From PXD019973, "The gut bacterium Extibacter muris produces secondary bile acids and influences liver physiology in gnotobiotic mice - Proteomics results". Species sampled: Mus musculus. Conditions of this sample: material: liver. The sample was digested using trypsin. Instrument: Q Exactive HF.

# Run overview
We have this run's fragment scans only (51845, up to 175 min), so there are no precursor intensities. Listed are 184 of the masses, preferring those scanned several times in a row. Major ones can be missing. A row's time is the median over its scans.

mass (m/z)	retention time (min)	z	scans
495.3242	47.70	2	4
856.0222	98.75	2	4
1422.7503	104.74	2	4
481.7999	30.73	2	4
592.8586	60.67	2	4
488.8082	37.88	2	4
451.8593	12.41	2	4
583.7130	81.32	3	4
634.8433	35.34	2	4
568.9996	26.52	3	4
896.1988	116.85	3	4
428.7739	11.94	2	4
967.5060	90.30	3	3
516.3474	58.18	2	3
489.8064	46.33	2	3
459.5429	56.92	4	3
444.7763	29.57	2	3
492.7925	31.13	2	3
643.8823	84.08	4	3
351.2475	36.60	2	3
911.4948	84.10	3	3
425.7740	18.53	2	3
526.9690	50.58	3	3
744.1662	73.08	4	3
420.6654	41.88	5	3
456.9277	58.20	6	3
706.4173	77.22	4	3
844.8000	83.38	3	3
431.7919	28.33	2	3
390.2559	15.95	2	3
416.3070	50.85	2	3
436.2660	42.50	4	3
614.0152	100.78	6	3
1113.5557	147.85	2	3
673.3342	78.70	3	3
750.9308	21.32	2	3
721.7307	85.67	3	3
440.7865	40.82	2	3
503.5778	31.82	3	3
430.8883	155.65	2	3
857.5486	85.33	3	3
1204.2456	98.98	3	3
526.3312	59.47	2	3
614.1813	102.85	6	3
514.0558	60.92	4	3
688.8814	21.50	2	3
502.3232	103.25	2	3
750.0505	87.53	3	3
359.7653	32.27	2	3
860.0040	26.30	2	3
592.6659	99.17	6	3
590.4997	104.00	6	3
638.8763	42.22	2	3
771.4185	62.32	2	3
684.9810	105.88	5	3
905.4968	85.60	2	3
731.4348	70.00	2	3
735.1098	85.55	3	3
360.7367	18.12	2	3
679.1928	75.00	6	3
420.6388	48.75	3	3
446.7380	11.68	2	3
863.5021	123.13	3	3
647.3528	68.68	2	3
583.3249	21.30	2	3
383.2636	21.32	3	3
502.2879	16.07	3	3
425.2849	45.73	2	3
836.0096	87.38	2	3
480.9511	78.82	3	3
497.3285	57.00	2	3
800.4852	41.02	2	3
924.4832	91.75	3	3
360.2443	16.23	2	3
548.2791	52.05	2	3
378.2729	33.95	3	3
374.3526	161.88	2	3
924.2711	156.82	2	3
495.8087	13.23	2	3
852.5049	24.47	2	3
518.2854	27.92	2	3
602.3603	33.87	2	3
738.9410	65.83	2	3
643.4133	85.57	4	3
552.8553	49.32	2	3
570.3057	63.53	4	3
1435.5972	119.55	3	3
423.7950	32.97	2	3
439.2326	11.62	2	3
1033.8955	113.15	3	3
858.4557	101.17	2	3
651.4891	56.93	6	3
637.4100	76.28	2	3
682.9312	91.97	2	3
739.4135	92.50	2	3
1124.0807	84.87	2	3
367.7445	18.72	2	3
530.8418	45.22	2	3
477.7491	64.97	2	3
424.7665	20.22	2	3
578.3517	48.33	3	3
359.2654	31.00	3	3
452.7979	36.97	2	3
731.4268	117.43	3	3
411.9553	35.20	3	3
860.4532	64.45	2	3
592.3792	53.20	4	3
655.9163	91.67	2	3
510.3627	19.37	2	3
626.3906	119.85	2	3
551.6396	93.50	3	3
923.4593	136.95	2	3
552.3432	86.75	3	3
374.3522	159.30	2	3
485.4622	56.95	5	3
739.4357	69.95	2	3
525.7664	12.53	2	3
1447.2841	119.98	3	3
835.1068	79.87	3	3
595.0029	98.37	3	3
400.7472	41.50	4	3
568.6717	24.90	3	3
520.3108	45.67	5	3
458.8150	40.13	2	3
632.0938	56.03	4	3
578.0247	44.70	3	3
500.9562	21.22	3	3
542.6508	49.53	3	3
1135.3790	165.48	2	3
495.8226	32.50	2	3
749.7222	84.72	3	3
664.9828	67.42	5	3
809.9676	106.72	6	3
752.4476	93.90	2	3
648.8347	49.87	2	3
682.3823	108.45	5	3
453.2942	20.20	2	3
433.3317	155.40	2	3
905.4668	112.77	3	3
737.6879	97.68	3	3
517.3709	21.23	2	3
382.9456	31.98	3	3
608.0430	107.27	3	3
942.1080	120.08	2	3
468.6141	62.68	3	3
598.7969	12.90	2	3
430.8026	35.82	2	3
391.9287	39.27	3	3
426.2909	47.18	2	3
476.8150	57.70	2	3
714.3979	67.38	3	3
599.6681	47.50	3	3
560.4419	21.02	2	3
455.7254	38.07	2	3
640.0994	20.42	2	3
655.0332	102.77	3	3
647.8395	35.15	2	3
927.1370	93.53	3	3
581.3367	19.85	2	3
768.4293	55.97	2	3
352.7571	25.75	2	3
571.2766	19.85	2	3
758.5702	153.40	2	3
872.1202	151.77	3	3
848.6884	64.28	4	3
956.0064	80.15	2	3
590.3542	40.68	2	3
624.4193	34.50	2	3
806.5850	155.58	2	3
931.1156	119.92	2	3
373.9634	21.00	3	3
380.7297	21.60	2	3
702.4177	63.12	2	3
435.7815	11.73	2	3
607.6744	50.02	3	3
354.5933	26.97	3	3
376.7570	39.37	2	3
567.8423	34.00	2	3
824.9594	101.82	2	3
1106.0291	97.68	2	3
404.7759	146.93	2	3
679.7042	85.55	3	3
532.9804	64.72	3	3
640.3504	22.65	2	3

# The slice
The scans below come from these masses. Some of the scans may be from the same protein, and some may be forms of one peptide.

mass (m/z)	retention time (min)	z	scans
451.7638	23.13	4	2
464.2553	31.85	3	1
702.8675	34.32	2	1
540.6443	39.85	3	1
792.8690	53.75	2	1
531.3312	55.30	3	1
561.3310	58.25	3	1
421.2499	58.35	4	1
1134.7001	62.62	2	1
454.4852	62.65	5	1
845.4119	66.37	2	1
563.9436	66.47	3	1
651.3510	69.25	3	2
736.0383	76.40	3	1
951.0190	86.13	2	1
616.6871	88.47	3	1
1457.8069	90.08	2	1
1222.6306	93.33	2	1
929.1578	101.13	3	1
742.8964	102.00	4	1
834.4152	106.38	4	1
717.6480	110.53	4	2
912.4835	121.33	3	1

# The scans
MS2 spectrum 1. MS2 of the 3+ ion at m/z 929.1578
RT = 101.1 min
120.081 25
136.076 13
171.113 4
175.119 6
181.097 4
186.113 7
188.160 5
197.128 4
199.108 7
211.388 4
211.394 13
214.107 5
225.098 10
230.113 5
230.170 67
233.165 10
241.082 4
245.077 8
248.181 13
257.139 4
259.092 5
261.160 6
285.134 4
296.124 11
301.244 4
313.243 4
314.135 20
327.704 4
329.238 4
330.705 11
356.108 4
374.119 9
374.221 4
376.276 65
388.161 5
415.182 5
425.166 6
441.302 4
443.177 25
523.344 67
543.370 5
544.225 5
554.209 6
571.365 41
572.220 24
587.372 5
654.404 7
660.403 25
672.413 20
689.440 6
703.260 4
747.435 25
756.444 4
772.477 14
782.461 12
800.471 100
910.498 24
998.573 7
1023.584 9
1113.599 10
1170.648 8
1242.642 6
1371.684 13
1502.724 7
Peak labels: b4+ (800.471) | y2+ (523.344) | intact tag (230.170) | y1+ (376.276) | b2+ (571.365) | y3+ (660.403) | Imm-F (120.081) | internal PTDE (443.177) | y4+ (747.435) | y5+ (910.498) | internal PTDEE (572.220) | internal PTD (314.135) | b3+ (672.413) | a4+ (772.477) | b9+ (1371.684) | Imm-Y (136.076) | b4-H2O+ (782.461) | y3++ (330.705) | internal PTD-H2O (296.124) | internal SH (225.098) | internal LF-CO (233.165) | b7+ (1113.599) | y6+ (1023.584) | internal DEE (374.119) | internal DE (245.077) | y7+ (1170.648) | internal PT (199.108) | b3-H2O+ (654.404) | b10+ (1502.724) | b6+ (998.573) | internal LF (261.160) | b8+ (1242.642) | internal TQ (230.113) | internal YSH (388.161) | internal EE (259.092) | a2+ (543.370) | internal HF-CO (257.139) | y4++ (374.221) | internal DEE-H2O (356.108) | internal PT-CO (171.113) | internal PTDEEM (703.260) | b3-H2O++ (327.704) | internal PT-H2O (181.097) | internal HF (285.134) | internal EE-H2O (241.082)
Hits:
- (+229.16)-LK(+100.02)TQPTDEEMLFIYSHFK(+229.16) - fairly confident, 90%
Protein: Acyl-CoA-binding protein (Dbi, P31786)

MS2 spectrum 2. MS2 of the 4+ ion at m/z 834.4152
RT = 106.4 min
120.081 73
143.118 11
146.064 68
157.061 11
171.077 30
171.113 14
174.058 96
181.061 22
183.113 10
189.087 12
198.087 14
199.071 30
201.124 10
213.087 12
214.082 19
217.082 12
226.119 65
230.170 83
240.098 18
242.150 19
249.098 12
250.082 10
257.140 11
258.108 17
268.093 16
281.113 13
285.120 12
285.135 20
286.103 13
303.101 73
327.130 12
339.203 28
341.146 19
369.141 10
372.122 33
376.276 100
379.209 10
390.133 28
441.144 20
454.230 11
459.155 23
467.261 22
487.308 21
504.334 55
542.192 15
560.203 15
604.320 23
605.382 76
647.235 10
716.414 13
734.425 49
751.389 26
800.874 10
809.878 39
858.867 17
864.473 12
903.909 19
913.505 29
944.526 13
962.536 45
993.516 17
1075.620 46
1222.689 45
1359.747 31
Peak labels: y1+ (376.276) | b1+ (174.058) | intact tag (230.170) | y3+ (605.382) | Imm-F (120.081) | b2+ (303.101) | a1+ (146.064) | internal PQ (226.119) | y2+ (504.334) | y4+ (734.425) | y7+ (1075.620) | y8+ (1222.689) | y6+ (962.536) | b3-H2O+ (372.122) | y9+ (1359.747) | internal ST-H2O (171.077) | internal ES-H2O (199.071) | y13++ (913.505) | b3+ (390.133) | internal PQL (339.203) | internal PQLQHF (751.389) | internal PQLQH (604.320) | b4-H2O+ (459.155) | internal PQLQ (467.261) | y2-NH3+ (487.308) | internal HF (285.135) | internal DPQ (341.146) | internal QL (242.150) | b5-H2O+ (560.203) | internal LG (171.113) | y6-H2O+ (944.526) | y4-H2O+ (716.414) | internal ST (189.087) | internal ES (217.082) | internal DP (213.087) | internal DPQL (454.230) | internal HF-CO (257.140) | internal LG-CO (143.118) | b6-H2O+ (647.235) | internal LQH (379.209)
Hits:
- (+42.01)-MESSTSSSGSALGAVDPQLQHFIEVETQK(+229.16) - fairly confident, 90%
Protein: Mitochondrial import inner membrane translocase subunit Tim8 A (Timm8a1, Q9WVA2)

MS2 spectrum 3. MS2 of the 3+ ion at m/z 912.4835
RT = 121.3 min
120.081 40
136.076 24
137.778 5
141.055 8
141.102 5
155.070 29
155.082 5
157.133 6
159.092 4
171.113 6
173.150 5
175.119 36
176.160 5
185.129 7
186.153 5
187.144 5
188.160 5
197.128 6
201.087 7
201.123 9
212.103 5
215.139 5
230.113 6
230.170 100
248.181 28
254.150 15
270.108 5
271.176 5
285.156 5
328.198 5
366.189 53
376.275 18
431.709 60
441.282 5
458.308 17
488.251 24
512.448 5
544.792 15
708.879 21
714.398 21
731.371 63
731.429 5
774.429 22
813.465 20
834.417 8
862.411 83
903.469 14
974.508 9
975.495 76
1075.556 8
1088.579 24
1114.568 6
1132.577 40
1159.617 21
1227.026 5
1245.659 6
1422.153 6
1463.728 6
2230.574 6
Peak labels: intact tag (230.170) | b5+ (862.411) | b6+ (975.495) | b4+ (731.371) | y11+ (1132.577) | y1+ (175.119) | b7+ (1088.579) | y7+ (774.429) | b8+ (1159.617) | y4+ (458.308) | y8+ (903.469) | internal IS (201.123) | y9+ (974.508) | a5+ (834.417) | y10+ (1075.556) | internal LA (185.129) | internal AE (201.087) | y12+ (1245.659) | y14+ (1463.728) | internal IG (171.113) | y11-H2O+ (1114.568) | internal GTA (230.113) | internal LA-CO (157.133) | internal NLG (285.156) | y2-NH3+ (271.176) | internal GTA-H2O (212.103) | y3-NH3+ (328.198) | y4-NH3+ (441.282)
Hits:
- (+229.16)-IC(+57.02)NNMLLAISMIGTAEAMNLGIR - confident, 99%
Protein: 3-hydroxyisobutyrate dehydrogenase, mitochondrial (Hibadh, Q99L13)

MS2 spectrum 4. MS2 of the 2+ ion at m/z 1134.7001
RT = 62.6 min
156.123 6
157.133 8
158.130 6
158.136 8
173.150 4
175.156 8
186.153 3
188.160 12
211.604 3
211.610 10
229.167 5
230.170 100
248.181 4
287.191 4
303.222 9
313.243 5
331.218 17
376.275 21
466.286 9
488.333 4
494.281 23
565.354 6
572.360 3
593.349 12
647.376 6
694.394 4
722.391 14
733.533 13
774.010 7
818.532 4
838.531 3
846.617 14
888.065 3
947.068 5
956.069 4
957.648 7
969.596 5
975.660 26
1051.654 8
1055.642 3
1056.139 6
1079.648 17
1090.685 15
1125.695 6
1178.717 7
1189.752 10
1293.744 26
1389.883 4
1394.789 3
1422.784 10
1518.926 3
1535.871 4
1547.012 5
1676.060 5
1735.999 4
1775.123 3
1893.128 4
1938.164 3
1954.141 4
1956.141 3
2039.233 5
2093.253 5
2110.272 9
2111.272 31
Peak labels: intact tag (230.170) | b7+ (1293.744) | y4+ (975.660) | b2+ (494.281) | y1+ (376.275) | b1+ (331.218) | b5+ (1079.648) | y5+ (1090.685) | b4+ (722.391) | y3+ (846.617) | y2+ (733.533) | b3+ (593.349) | y6+ (1189.752) | b8+ (1422.784) | a2+ (466.286) | a1+ (303.222) | a5+ (1051.654) | y7++ (774.010) | y4-H2O+ (957.648) | b6+ (1178.717) | a3+ (565.354) | precursor-H2O++ (1125.695) | b7++ (647.376) | y10++ (969.596) | y7+ (1547.012) | b10++ (947.068) | y8+ (1676.060) | b9+ (1535.871) | b10+ (1893.128) | a4+ (694.394) | y9+ (1775.123) | y8++ (838.531) | y9++ (888.065) | a8+ (1394.789) | internal K(+229.16)VD (572.360)
Hits:
- (+229.16)-TYVEK(+229.16)VDELK(+229.16)K(+229.16) - confident, 99%
Protein: Acyl-CoA-binding protein (Dbi, P31786)

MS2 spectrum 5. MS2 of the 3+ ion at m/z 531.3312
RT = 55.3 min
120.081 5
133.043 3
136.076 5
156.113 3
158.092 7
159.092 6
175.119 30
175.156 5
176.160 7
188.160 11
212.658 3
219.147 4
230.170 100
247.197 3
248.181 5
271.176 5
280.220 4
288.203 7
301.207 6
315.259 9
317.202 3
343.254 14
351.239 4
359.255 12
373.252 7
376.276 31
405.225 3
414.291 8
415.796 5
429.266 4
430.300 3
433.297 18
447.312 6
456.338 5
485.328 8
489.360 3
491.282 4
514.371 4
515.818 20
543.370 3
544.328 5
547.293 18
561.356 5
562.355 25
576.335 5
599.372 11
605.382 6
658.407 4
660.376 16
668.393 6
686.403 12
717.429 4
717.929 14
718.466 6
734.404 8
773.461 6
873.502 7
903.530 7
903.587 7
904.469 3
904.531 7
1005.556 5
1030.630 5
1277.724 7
Peak labels: intact tag (230.170) | y1+ (376.276) | y2+ (562.355) | b6++ (515.818) | y4+ (734.404) | b3++ (373.252) | Imm-W (159.092) | b6+ (1030.630) | y7+ (1005.556)
Hits:
- (+229.16)-K(+229.16)GTIGDWK(+229.16) - confident, 99%
Protein: Sulfotransferase 1A1 (Sult1a1, P52840) (or a close relative)

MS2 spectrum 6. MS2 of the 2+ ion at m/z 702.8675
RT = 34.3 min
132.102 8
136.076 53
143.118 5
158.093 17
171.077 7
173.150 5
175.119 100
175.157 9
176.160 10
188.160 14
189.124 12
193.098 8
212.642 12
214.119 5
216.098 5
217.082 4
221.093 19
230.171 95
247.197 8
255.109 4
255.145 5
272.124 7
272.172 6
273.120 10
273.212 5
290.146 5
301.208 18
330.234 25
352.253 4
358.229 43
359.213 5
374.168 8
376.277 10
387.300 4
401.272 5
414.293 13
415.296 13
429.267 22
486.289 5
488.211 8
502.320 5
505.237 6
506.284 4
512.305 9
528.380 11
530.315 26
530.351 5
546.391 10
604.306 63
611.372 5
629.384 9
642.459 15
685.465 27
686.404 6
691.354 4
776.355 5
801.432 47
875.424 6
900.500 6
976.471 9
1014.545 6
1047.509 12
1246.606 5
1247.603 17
Peak labels: y1+ (175.119) | intact tag (230.171) | y5+ (604.306) | b6+ (801.432) | b1+ (358.229) | b3+ (530.315) | a1+ (330.234) | b2+ (429.267) | y1-NH3+ (158.093) | y10+ (1047.509) | y2-NH3+ (273.120) | y9+ (976.471) | b4+ (629.384) | b3-H2O+ (512.305) | y4-NH3+ (488.211) | y3-NH3+ (374.168) | internal VGD (272.124) | b5+ (686.404) | b7+ (900.500) | y4+ (505.237) | y8+ (875.424) | b8+ (1014.545) | y7+ (776.355) | internal NT (216.098) | a2+ (401.272) | y2+ (290.146) | a3+ (502.320) | b4-H2O+ (611.372) | internal VN (214.119) | internal TD (217.082)
Hits:
- (+229.16)-QATVGDVNTDR - confident, 99%
Protein: Acyl-CoA-binding protein (Dbi, P31786)

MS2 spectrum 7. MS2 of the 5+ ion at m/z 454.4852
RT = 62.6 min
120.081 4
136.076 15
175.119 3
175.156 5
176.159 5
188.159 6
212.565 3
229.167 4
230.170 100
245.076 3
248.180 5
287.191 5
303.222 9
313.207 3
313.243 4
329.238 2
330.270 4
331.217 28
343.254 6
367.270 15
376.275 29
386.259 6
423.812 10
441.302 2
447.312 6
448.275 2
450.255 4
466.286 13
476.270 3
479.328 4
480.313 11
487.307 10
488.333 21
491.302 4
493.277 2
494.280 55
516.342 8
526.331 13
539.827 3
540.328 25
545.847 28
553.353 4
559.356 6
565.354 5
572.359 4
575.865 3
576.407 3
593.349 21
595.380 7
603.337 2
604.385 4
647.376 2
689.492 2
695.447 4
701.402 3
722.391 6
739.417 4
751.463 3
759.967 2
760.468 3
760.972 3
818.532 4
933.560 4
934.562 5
Same neutral mass as scan 4, at another charge and at about the same time. The peaks in common include that scan's b1+, b2+, b3+, b4+, b7++ and y1+.
Peak labels: intact tag (230.170) | b2+ (494.280) | y1+ (376.275) | b1+ (331.217) | y5++ (545.847) | b5++ (540.328) | y4++ (488.333) | b3+ (593.349) | y2++ (367.270) | Imm-Y (136.076) | a2+ (466.286) | y3++ (423.812) | internal EK(+229.16) (487.307) | a1+ (303.222) | y7+++ (516.342) | y6++ (595.380) | b4+ (722.391) | y8+++ (559.356) | a3+ (565.354) | y4-H2O++ (479.328) | internal K(+229.16)VD (572.359) | b2-H2O+ (476.270) | internal EK(+229.16)VD (701.402) | internal DE (245.076) | b7++ (647.376)
Hits:
- (+229.16)-TYVEK(+229.16)VDELK(+229.16)K(+229.16) - confident, 99%
Protein: Acyl-CoA-binding protein (Dbi, P31786)

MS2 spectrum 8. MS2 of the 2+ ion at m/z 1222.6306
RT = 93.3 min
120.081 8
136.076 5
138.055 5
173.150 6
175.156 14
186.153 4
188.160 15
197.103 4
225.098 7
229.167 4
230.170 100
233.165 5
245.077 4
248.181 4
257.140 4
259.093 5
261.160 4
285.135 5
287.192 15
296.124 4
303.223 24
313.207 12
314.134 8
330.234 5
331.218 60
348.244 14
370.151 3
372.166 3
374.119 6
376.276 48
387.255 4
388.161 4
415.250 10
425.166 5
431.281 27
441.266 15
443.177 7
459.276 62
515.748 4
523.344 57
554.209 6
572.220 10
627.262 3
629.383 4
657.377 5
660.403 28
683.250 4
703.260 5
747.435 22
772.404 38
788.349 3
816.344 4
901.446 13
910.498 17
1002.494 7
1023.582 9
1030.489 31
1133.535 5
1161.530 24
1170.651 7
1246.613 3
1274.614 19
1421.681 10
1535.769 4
Against scan 1, this peptide measures about 341.20 Da lighter. Recurring here: that scan's y1+, y2+, y3+, y4+, y5+, y6+ and y7+. Moved by the same mass: scan 1's b3+ to 331.218 (b1+ here), b4+ to 459.276 (b2+ here), b6+ to 657.377 (b4+ here), b7+ to 772.404 (b5+ here), b8+ to 901.446 (b6+ here).
Peak labels: intact tag (230.170) | b2+ (459.276) | b1+ (331.218) | y2+ (523.344) | y1+ (376.276) | b5+ (772.404) | b7+ (1030.489) | y3+ (660.403) | a2+ (431.281) | b8+ (1161.530) | a1+ (303.223) | y4+ (747.435) | b9+ (1274.614) | y5+ (910.498) | b2-H2O+ (441.266) | b6+ (901.446) | b10+ (1421.681) | internal PTDEE (572.220) | y6+ (1023.582) | internal PTD (314.134) | Imm-F (120.081) | internal SH (225.098) | y7+ (1170.651) | internal PTDE (443.177) | a7+ (1002.494) | internal DEE (374.119) | b4+ (657.377) | internal LF-CO (233.165) | internal EE (259.093) | Imm-Y (136.076) | internal HF (285.135) | internal PTDEEM (703.260) | a8+ (1133.535) | internal DE (245.077) | internal HF-CO (257.140) | internal PTD-H2O (296.124) | internal YSH (388.161) | a4+ (629.383) | internal SH-CO (197.103) | internal LF (261.160) | internal SHF (372.166) | a9+ (1246.613) | internal YSH-H2O (370.151)
Hits:
- (+229.16)-TQPTDEEMLFIYSHFK(+229.16) - confident, 99%
Protein: Acyl-CoA-binding protein (Dbi, P31786)

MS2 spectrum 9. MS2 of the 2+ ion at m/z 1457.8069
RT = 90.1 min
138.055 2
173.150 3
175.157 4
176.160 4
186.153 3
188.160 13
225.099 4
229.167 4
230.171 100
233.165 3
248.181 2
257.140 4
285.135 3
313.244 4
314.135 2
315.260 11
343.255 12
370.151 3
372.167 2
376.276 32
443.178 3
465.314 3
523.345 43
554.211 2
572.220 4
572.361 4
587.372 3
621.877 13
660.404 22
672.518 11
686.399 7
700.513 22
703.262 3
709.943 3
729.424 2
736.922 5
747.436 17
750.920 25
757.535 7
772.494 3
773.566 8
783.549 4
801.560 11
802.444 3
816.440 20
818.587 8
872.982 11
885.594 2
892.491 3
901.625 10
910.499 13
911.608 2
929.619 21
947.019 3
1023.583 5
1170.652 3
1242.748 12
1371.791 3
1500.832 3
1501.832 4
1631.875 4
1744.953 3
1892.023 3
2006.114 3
Against scan 1, the neutral mass is about 129.15 Da heavier. Recurring here: that scan's y1+, y2+, y3+, y4+, y5+, y6+ and y7+. Moved by the same mass: scan 1's b2+ to 700.513, b3+ to 801.560, b4+ to 929.619, b7+ to 1242.748, b8+ to 1371.791.
Peak labels: intact tag (230.171) | y2+ (523.345) | y1+ (376.276) | b9++ (750.920) | b2+ (700.513) | y3+ (660.404) | b4+ (929.619) | b10++ (816.440) | y4+ (747.436) | y5+ (910.499) | b7+ (1242.748) | b1+ (343.255) | a2+ (672.518) | b11++ (872.982) | a1+ (315.260) | b3+ (801.560) | a4+ (901.625) | a3+ (773.566) | y6+ (1023.583) | b3-H2O+ (783.549) | internal SH (225.099) | internal PTDEE (572.220) | b9+ isotope (1501.832) | internal HF-CO (257.140) | b10+ (1631.875) | b11+ (1744.953) | internal HF (285.135) | b9+ (1500.832) | y7+ (1170.652) | internal PTDE (443.178) | b8+ (1371.791) | internal PTDEEM (703.262) | internal K(+229.16)TQ (587.372) | b12+ (1892.023) | y5-H2O+ (892.491) | internal SHF (372.167) | y4-H2O+ (729.424) | b4-H2O+ (911.608) | internal PTD (314.135)
Hits:
- (+229.16)-LK(+229.16)TQPTDEEMLFIYSHFK(+229.16) - confident, 99%
Protein: Acyl-CoA-binding protein (Dbi, P31786)

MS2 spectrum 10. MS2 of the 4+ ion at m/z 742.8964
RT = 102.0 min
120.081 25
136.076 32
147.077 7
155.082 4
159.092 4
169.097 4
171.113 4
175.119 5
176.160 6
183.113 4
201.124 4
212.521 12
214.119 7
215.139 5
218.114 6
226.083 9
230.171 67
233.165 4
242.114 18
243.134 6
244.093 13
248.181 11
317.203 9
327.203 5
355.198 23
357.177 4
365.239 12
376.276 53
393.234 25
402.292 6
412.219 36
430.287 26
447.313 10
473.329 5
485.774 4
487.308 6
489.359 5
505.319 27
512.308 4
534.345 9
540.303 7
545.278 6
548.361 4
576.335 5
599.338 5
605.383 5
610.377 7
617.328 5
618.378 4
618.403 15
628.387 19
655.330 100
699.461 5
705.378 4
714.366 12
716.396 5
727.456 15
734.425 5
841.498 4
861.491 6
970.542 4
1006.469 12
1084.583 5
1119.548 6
Peak labels: intact tag (230.171) | y1+ (376.276) | internal PTVN (412.219) | Imm-Y (136.076) | y2+ (505.319) | b2+ (430.287) | b4+ (628.387) | b5+ (727.456) | y3+ (618.403) | b1+ (317.203) | b4-H2O+ (610.377) | a2+ (402.292) | y5+ (861.491) | y2-H2O+ (487.308) | b8+ (1084.583) | a5+ (699.461) | b6+ (841.498) | internal ENL (357.177) | b7+ (970.542)
Hits:
- (+229.16)-SIPTVNENLENYYLEVNELEK(+229.16) - confident, 99%
Protein: Lumican (Lum, P51885)

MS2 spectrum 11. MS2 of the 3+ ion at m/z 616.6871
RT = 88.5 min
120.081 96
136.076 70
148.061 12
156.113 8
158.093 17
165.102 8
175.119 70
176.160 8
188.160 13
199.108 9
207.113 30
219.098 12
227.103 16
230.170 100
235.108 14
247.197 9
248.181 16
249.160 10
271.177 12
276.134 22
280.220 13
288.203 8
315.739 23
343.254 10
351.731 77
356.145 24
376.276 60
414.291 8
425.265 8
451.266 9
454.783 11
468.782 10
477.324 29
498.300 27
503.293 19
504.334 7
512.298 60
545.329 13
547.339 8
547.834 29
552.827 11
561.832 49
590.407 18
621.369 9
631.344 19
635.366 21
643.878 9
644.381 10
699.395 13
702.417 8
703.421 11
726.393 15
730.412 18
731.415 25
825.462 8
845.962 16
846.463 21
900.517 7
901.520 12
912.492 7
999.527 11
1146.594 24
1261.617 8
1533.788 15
Peak labels: intact tag (230.170) | Imm-F (120.081) | b2++ (351.731) | Imm-Y (136.076) | y1+ (175.119) | b5++ (512.298) | b6++ (561.832) | internal FS-CO (207.113) | y9+ (1146.594) | internal FQ (276.134) | b7++ (635.366) | b5-H2O++ (503.293) | y1-NH3+ (158.093) | y5+ (726.393) | internal FS (235.108) | b8++ (699.395) | y2-NH3+ (271.177) | b6-H2O++ (552.827) | y8+ (999.527) | b4++ (468.782) | y3+ (451.266) | b3++ (425.265) | y10+ (1261.617) | y2+ (288.203) | y6+ (825.462) | y7+ (912.492)
Hits:
- (+229.16)-K(+229.16)DFSSVFQYLR - confident, 99%
Protein: 3-hydroxyisobutyrate dehydrogenase, mitochondrial (Hibadh, Q99L13)

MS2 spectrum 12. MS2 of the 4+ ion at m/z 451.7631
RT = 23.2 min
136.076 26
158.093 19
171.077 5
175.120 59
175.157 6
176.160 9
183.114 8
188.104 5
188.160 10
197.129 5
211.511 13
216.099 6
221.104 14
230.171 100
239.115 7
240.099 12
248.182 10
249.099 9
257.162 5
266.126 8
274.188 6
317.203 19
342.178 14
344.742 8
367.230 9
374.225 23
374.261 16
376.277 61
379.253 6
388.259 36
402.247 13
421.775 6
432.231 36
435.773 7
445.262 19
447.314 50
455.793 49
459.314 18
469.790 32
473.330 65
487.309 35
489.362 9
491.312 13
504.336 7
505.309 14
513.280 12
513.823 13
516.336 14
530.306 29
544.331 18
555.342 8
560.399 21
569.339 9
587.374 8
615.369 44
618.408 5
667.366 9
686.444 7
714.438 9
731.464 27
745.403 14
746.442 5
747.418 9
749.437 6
Peak labels: intact tag (230.171) | y1+ (175.120) | b3++ (388.259) | b4++ (469.790) | y4+ (530.306) | Imm-Y (136.076) | y1-NH3+ (158.093) | b5++ (505.309) | y3+ (402.247) | y4-NH3+ (513.280) | b6++ (569.339) | y5+ (667.366) | b2++ (344.742) | y2+ (274.188) | b3-H2O++ (379.253) | y2-NH3+ (257.162)
Hits:
- (+229.16)-K(+229.16)TSYAQHQQVR - confident, 99%
Protein: Small ribosomal subunit protein eS1 (Rps3a, P97351)

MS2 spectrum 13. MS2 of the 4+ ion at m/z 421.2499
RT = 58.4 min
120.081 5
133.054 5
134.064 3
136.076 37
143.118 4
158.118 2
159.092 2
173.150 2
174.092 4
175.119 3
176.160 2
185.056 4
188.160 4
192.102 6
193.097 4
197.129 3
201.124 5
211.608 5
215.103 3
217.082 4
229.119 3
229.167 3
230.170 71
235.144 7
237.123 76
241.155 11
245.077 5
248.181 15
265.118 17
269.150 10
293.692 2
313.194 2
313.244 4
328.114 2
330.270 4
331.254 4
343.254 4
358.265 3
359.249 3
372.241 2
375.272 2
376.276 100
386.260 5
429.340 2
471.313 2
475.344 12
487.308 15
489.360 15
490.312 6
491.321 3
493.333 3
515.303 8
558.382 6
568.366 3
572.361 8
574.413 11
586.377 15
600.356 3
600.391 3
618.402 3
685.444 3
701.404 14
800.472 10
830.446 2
Peak labels: y1+ (376.276) | a2+ (237.123) | intact tag (230.170) | Imm-Y (136.076) | b2+ (265.118) | y2+ (489.360) | internal EK(+229.16) (487.308) | y6-H2O++ (586.377) | internal EK(+229.16)VD (701.404) | internal K(+229.16)VD (572.361) | internal DE (245.077) | internal VE-CO (201.124) | internal DE-CO (217.082) | y3+ (618.402) | y1-H2O+ (358.265) | y1-NH3+ (359.249) | internal VE (229.119) | y3-H2O+ (600.391) | internal VD (215.103) | internal VEK(+229.16)V (685.444)
Hits:
- TYVEK(+229.16)VDELK(+229.16) - tentative, 55%
Protein: Acyl-CoA-binding protein (Dbi, P31786), if the peptide is right

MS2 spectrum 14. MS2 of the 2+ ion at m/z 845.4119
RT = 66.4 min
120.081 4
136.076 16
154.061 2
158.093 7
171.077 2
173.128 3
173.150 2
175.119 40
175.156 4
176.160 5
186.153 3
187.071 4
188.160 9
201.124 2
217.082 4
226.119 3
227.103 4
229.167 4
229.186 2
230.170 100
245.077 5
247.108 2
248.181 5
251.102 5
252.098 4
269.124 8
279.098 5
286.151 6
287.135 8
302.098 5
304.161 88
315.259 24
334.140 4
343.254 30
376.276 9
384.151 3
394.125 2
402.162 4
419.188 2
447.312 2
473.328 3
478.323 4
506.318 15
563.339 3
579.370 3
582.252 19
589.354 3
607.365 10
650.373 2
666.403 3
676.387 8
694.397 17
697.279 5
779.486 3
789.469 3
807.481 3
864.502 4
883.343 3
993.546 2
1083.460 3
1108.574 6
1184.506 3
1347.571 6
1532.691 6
Peak labels: intact tag (230.170) | y2+ (304.161) | y1+ (175.119) | b1+ (343.254) | a1+ (315.259) | y4+ (582.252) | b4+ (694.397) | Imm-Y (136.076) | b2+ (506.318) | b3+ (607.365) | y2-NH3+ (287.135) | b4-H2O+ (676.387) | y1-NH3+ (158.093) | b8+ (1108.574) | y2-H2O+ (286.151) | y11+ (1347.571) | internal DY (279.098) | internal DY-CO (251.102) | y5+ (697.279) | internal ED (245.077) | internal GED (302.098) | b6+ (864.502) | a2+ (478.323) | internal GE (187.071) | y3-NH3+ (402.162) | internal ED-CO (217.082) | y7+ (883.343) | b5+ (807.481) | y9+ (1083.460) | a3+ (579.370) | a4+ (666.403) | b3-H2O+ (589.354) | a5+ (779.486) | internal SI-CO (173.128) | b5-H2O+ (789.469) | y10+ (1184.506) | b7+ (993.546) | y3+ (419.188) | internal SI (201.124) | internal DYD (394.125)
Hits:
- (+229.16)-IYTSIGEDYDER - confident, 99%
Protein: Prohibitin 1 (Phb1, P67778)

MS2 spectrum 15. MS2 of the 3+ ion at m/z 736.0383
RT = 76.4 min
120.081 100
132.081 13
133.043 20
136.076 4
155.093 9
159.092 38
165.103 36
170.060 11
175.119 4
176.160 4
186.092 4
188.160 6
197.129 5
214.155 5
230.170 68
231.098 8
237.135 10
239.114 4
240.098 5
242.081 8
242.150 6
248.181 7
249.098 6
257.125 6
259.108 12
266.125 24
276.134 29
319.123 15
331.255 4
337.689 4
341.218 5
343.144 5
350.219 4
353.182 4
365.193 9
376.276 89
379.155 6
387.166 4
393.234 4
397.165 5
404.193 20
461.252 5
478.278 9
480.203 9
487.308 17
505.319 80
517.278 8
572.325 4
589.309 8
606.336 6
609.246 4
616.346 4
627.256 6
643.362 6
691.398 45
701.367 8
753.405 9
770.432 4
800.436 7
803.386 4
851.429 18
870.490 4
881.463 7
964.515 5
Peak labels: Imm-F (120.081) | y1+ (376.276) | y2+ (505.319) | intact tag (230.170) | y3+ (691.398) | Imm-W (159.092) | b2+ (276.134) | internal HQ (266.125) | Imm-C(cam) (133.043) | b3+ (404.193) | y4+ (851.429) | y2-H2O+ (487.308) | b2-NH3+ (259.108) | internal VH (237.135) | internal VHQ (365.193) | b6+ (753.405) | internal QLVH (478.278) | b4+ (517.278) | internal TE (231.098) | b7+ (881.463) | internal QQ (257.125) | internal QL (242.150) | internal QLV (341.218) | y5+ (964.515) | internal QL-CO (214.155) | internal HQM (397.165) | y3-NH3++ (337.689) | internal LVH (350.219) | b3-NH3+ (387.166) | b5+ (616.346)
Hits:
- FQQLVHQMTELC(+57.02)WEK(+229.16) - confident, 99%
Protein: Mitochondrial import inner membrane translocase subunit Tim8 A (Timm8a1, Q9WVA2)

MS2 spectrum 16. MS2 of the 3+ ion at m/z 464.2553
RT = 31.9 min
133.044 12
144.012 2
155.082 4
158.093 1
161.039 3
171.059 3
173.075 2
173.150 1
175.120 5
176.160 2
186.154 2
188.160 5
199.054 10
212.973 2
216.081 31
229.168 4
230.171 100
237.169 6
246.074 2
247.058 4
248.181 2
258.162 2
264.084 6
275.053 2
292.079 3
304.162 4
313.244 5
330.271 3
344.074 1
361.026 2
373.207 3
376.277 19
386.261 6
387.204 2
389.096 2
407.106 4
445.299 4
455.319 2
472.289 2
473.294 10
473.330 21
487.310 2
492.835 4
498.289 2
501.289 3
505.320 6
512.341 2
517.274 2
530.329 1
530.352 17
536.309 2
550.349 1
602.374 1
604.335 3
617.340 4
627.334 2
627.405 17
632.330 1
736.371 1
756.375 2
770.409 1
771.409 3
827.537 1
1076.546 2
Peak labels: intact tag (230.171) | y2+ (473.330) | y1+ (376.277) | y3+ (530.352) | y4+ (627.405) | a1+ (133.044) | a2+ (264.084) | y2++ (237.169) | y5++ (492.835) | b3+ (407.106) | b2+ (292.079) | internal MDK(+229.16) (604.335) | b3-H2O+ (389.096) | y2-H2O+ (455.319) | y3-H2O+ (512.341) | y6++ (550.349)
Hits:
- C(+57.02)MDK(+229.16)PGPK(+229.16) - confident, 99%
Protein: Mitochondrial import inner membrane translocase subunit Tim8 A (Timm8a1, Q9WVA2)

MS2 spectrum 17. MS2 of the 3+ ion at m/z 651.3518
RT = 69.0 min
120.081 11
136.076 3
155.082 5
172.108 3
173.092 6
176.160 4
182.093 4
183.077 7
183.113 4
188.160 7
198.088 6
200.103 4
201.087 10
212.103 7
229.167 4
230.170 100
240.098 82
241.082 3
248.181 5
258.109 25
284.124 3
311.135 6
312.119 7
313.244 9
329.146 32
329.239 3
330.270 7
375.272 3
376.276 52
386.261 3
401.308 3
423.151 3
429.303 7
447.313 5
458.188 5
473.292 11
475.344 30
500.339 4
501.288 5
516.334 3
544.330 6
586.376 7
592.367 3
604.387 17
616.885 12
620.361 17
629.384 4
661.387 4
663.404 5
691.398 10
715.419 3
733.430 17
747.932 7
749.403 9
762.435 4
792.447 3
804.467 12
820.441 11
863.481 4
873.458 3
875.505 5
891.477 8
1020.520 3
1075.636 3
Peak labels: intact tag (230.170) | b2-H2O+ (240.098) | y1+ (376.276) | b3+ (329.146) | y2+ (475.344) | b2+ (258.109) | y3+ (604.387) | y4+ (733.430) | internal FDK(+229.16) (620.361) | y5+ (804.467) | y7++ (616.885) | Imm-F (120.081) | internal DK(+229.16) (473.292) | internal FDK(+229.16)A (691.398) | internal AE (201.087) | internal EFDK(+229.16) (749.403) | y9++ (747.932) | internal K(+229.16)A (429.303) | internal AE-H2O (183.077) | b3-NH3+ (312.119) | y3-H2O+ (586.376) | internal DK(+229.16)A (544.330) | internal AE-CO (173.092) | b3-H2O+ (311.135) | y6+ (875.505) | b4+ (458.188) | internal K(+229.16)AAE (629.384) | internal K(+229.16)AA (500.339) | internal QA (200.103) | y4-H2O+ (715.419) | internal QA-CO (172.108) | b2-NH3+ (241.082) | internal K(+229.16)A-CO (401.308)
Hits:
- (+42.01)-SQAEFDK(+229.16)AAEEVK(+229.16) - confident, 99%
Protein: Acyl-CoA-binding protein (Dbi, P31786)

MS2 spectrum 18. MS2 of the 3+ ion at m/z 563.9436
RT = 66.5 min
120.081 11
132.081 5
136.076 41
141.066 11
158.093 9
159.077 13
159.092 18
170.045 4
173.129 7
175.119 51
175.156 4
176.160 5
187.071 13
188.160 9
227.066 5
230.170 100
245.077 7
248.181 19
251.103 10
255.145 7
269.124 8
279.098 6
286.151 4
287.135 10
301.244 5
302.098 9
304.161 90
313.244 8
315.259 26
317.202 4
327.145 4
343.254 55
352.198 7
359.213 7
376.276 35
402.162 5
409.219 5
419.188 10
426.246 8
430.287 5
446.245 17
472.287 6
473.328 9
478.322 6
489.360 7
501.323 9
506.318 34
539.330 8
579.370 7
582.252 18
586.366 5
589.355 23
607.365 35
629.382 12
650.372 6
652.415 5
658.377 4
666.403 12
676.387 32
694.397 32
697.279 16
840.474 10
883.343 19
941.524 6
Same neutral mass as scan 14, in a different charge state and at about the same time. Shared peaks include scan 14's b3+, b4+, y1+, y2+, y3+, y4+, y5+ and y7+.
Peak labels: intact tag (230.170) | y2+ (304.161) | b1+ (343.254) | y1+ (175.119) | Imm-Y (136.076) | b3+ (607.365) | b2+ (506.318) | b4-H2O+ (676.387) | b4+ (694.397) | a1+ (315.259) | b3-H2O+ (589.355) | y7+ (883.343) | y4+ (582.252) | y5+ (697.279) | internal GE-CO (159.077) | internal GE (187.071) | a4+ (666.403) | y3+ (419.188) | internal DY-CO (251.103) | y2-NH3+ (287.135) | y1-NH3+ (158.093) | internal GED (302.098) | internal ED (245.077) | a3+ (579.370) | internal DY (279.098) | a2+ (478.322) | y3-NH3+ (402.162) | internal ED-H2O (227.066) | y2-H2O+ (286.151)
Hits:
- (+229.16)-IYTSIGEDYDER - confident, 99%
Protein: Prohibitin 1 (Phb1, P67778)

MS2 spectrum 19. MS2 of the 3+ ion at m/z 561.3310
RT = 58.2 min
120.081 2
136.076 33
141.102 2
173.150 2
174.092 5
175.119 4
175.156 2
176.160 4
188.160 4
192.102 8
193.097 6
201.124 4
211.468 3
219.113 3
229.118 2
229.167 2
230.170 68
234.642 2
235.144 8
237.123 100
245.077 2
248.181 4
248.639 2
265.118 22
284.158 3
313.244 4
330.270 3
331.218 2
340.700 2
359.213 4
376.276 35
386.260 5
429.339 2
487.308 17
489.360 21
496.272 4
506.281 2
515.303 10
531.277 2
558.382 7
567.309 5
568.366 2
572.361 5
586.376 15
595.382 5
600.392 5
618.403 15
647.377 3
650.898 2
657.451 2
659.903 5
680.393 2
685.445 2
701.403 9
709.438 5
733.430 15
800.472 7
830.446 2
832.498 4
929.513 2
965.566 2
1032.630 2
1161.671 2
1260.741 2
Peak labels: a2+ (237.123) | intact tag (230.170) | y1+ (376.276) | Imm-Y (136.076) | b2+ (265.118) | y2+ (489.360) | internal EK(+229.16) (487.308) | y6-H2O++ (586.376) | y3+ (618.403) | y4+ (733.430) | internal EK(+229.16)VD (701.403) | internal K(+229.16)VD (572.361) | y8++ (709.438) | y6++ (595.382) | y3-H2O+ (600.392) | y7++ (659.903) | y5+ (832.498) | internal VE-CO (201.124) | internal VEK(+229.16)V (685.445) | y7-H2O++ (650.898) | internal VE (229.118) | internal DE (245.077)
Hits:
- TYVEK(+229.16)VDELK(+229.16) - confident, 99%
Protein: Acyl-CoA-binding protein (Dbi, P31786)

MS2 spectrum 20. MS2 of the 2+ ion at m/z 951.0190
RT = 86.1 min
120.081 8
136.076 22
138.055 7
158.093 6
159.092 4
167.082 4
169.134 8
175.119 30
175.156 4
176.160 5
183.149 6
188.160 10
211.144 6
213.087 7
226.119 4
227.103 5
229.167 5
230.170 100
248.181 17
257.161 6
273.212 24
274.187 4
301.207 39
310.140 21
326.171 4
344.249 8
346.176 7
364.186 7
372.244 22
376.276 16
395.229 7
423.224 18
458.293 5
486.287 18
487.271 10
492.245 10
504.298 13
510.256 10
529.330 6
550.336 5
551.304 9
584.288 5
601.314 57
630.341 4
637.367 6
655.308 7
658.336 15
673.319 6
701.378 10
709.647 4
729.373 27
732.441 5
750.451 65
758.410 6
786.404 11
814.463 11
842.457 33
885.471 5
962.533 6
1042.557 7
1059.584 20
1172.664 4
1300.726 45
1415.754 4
Peak labels: intact tag (230.170) | y6+ (750.451) | b4+ (601.314) | y12+ (1300.726) | b1+ (301.207) | b7+ (842.457) | y1+ (175.119) | b6+ (729.373) | a1+ (273.212) | b2+ (372.244) | Imm-Y (136.076) | internal PPD (310.140) | y9+ (1059.584) | b3+ (486.287) | internal LPPD (423.224) | b5+ (658.336) | a7+ (814.463) | a6+ (701.378) | internal PPDLS (510.256) | a2+ (344.249) | y9-NH3+ (1042.557) | internal LSY-H2O (346.176) | internal PD (213.087) | internal LSY (364.186) | y2-NH3+ (257.161) | internal LP-CO (183.149) | internal PPDLSY (673.319) | y8+ (962.533) | y1-NH3+ (158.093) | y5+ (637.367) | internal LP (211.144) | b4-NH3+ (584.288) | a3+ (458.293) | y4+ (550.336) | y6-H2O+ (732.441) | internal PDL (326.171) | y13+ (1415.754) | a5+ (630.341) | y2+ (274.187) | y10+ (1172.664)
Hits:
- (+229.16)-AANN(+0.98)GALPPDLSYIVR - confident, 99%
Protein: Cytochrome c1, heme protein, mitochondrial (Cyc1, Q9D0M3)

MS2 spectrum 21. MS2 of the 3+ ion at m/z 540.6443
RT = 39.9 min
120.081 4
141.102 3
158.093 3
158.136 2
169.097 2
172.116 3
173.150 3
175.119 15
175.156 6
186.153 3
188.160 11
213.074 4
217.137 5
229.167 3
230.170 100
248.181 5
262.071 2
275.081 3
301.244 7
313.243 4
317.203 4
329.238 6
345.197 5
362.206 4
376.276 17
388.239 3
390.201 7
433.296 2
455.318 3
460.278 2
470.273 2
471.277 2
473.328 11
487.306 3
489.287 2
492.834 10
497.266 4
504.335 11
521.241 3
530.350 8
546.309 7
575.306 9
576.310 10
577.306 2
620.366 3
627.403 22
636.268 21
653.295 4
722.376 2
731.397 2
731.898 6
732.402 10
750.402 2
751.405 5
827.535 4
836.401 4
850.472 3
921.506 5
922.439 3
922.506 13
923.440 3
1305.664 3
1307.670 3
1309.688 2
Relative to scan 16, the neutral mass is about 229.17 Da heavier. The peaks in common include scan 16's y1+, y2+, y3+, y4+ and y5++. Shifted by that mass: that scan's b2+ to 521.241, b3+ to 636.268.
Peak labels: intact tag (230.170) | y4+ (627.403) | b3+ (636.268) | y1+ (376.276) | y2+ (473.328) | y5++ (492.834) | y3+ (530.350) | b1+ (390.201) | a1+ (362.206) | b4++ (497.266) | b2+ (521.241) | y2-H2O+ (455.318)
Hits:
- (+229.16)-C(+57.02)MDK(+229.16)PGPK(+229.16) - confident, 99%
Protein: Mitochondrial import inner membrane translocase subunit Tim8 A (Timm8a1, Q9WVA2)

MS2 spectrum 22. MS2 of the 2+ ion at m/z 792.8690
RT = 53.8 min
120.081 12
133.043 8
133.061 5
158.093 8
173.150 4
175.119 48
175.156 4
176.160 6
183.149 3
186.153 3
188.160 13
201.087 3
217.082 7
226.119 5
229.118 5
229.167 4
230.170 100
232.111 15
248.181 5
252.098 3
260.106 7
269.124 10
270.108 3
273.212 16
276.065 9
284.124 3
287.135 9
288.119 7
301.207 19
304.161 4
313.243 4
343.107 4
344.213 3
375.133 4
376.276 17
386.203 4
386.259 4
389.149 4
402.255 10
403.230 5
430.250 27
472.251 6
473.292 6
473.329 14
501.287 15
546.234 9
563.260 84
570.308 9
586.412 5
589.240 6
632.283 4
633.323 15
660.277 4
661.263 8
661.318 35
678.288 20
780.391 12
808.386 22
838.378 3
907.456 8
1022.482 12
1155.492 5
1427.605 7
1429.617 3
Peak labels: intact tag (230.170) | y4+ (563.260) | y1+ (175.119) | b4+ (661.318) | b2+ (430.250) | b5+ (808.386) | y5+ (678.288) | b1+ (301.207) | a1+ (273.212) | b3+ (501.287) | internal C(+57.02)V-CO (232.111) | a4+ (633.323) | a5+ (780.391) | Imm-F (120.081) | b7+ (1022.482) | a2+ (402.255) | y2-NH3+ (287.135) | internal N(+0.98)C(+57.02) (276.065) | y4-NH3+ (546.234) | Imm-C(cam) (133.043) | y1-NH3+ (158.093) | y5-NH3+ (661.263) | b6+ (907.456) | internal C(+57.02)V (260.106) | a3+ (473.292) | y3+ (403.230) | internal VE (229.118) | y9+ (1155.492) | y2+ (304.161) | y3-NH3+ (386.203) | internal C(+57.02)VE (389.149) | y5-H2O+ (660.277) | internal VN(+0.98)C(+57.02) (375.133) | internal EA (201.087)
Hits:
- (+229.16)-AEAC(+57.02)FVN(+0.98)C(+57.02)VER - confident, 99%
Protein: Mitochondrial import inner membrane translocase subunit Tim8 A (Timm8a1, Q9WVA2)

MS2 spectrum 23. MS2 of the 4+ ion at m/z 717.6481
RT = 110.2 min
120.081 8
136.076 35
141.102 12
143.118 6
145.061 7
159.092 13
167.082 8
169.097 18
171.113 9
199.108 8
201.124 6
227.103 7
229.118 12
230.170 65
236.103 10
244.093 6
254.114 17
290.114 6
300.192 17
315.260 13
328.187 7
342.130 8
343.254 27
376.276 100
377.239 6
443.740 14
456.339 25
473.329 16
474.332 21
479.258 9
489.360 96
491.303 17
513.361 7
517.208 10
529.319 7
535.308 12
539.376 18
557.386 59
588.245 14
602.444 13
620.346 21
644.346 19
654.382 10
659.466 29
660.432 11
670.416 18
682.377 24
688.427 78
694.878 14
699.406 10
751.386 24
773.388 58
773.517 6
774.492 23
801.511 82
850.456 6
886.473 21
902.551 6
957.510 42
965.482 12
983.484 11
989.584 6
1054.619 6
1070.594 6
Peak labels: y1+ (376.276) | y2+ (489.360) | b5+ (801.511) | b4+ (688.427) | intact tag (230.170) | b3+ (557.386) | Imm-Y (136.076) | y4+ (659.466) | b1+ (343.254) | b2+ (456.339) | y5+ (774.492) | b3-H2O+ (539.376) | b4-H2O+ (670.416) | internal PSSMNA (588.245) | a1+ (315.260) | y3+ (602.444) | internal VE (229.118) | a4+ (660.432) | internal PSSMN (517.208) | internal AV (171.113) | internal VEV (328.187) | internal SG (145.061) | y8+ (989.584) | internal VE-CO (201.124) | a5+ (773.517) | internal AV-CO (143.118) | y7+ (902.551) | internal GAN(+0.98) (244.093) | b8-H2O+ (1054.619)
Hits:
- (+229.16)-IITMLPSSMNAVEVYSGAN(+0.98)GILK(+229.16) - confident, 98%
Protein: 3-hydroxyisobutyrate dehydrogenase, mitochondrial (Hibadh, Q99L13)

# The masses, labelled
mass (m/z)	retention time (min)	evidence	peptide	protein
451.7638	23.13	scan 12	(+229.16)-K(+229.16)TSYAQHQQVR	Rps3a
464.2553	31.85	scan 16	C(+57.02)MDK(+229.16)PGPK(+229.16)	Timm8a1
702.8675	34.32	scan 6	(+229.16)-QATVGDVNTDR	Dbi
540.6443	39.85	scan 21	(+229.16)-C(+57.02)MDK(+229.16)PGPK(+229.16)	Timm8a1
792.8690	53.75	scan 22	(+229.16)-AEAC(+57.02)FVN(+0.98)C(+57.02)VER	Timm8a1
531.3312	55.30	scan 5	(+229.16)-K(+229.16)GTIGDWK(+229.16)	Sult1a1 (or a close relative)
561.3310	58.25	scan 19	TYVEK(+229.16)VDELK(+229.16)	Dbi
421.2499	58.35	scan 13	TYVEK(+229.16)VDELK(+229.16) (uncertain)	Dbi, if the peptide is right
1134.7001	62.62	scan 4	(+229.16)-TYVEK(+229.16)VDELK(+229.16)K(+229.16)	Dbi
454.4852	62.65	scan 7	(+229.16)-TYVEK(+229.16)VDELK(+229.16)K(+229.16)	Dbi
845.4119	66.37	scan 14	(+229.16)-IYTSIGEDYDER	Phb1
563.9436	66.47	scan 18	(+229.16)-IYTSIGEDYDER	Phb1
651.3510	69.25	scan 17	(+42.01)-SQAEFDK(+229.16)AAEEVK(+229.16)	Dbi
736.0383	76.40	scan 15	FQQLVHQMTELC(+57.02)WEK(+229.16)	Timm8a1
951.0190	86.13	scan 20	(+229.16)-AANN(+0.98)GALPPDLSYIVR	Cyc1
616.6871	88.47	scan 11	(+229.16)-K(+229.16)DFSSVFQYLR	Hibadh
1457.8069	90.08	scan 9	(+229.16)-LK(+229.16)TQPTDEEMLFIYSHFK(+229.16)	Dbi
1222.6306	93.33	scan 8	(+229.16)-TQPTDEEMLFIYSHFK(+229.16)	Dbi
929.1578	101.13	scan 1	(+229.16)-LK(+100.02)TQPTDEEMLFIYSHFK(+229.16)	Dbi
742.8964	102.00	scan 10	(+229.16)-SIPTVNENLENYYLEVNELEK(+229.16)	Lum
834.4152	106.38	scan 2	(+42.01)-MESSTSSSGSALGAVDPQLQHFIEVETQK(+229.16)	Timm8a1
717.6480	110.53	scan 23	(+229.16)-IITMLPSSMNAVEVYSGAN(+0.98)GILK(+229.16)	Hibadh
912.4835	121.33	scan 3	(+229.16)-IC(+57.02)NNMLLAISMIGTAEAMNLGIR	Hibadh

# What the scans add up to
- Scans 1, 4, 6, 7, 8, 9, 17 and 19: 6 peptides of Acyl-CoA-binding protein (Dbi, P31786). These scans cover residues 2-14, 16-44 and 73-83 of its 87 residues. Scan 13 may belong here too.
- Scans 2, 15, 16, 21 and 22: 4 peptides of Mitochondrial import inner membrane translocase subunit Tim8 A (Timm8a1, Q9WVA2). These scans cover residues 1-29, 32-54 and 59-69 of its 97 residues.
- Scans 3, 11 and 23: 3 peptides of 3-hydroxyisobutyrate dehydrogenase, mitochondrial (Hibadh, Q99L13). These scans cover residues 98-120, 209-231 and 320-330 of its 335 residues.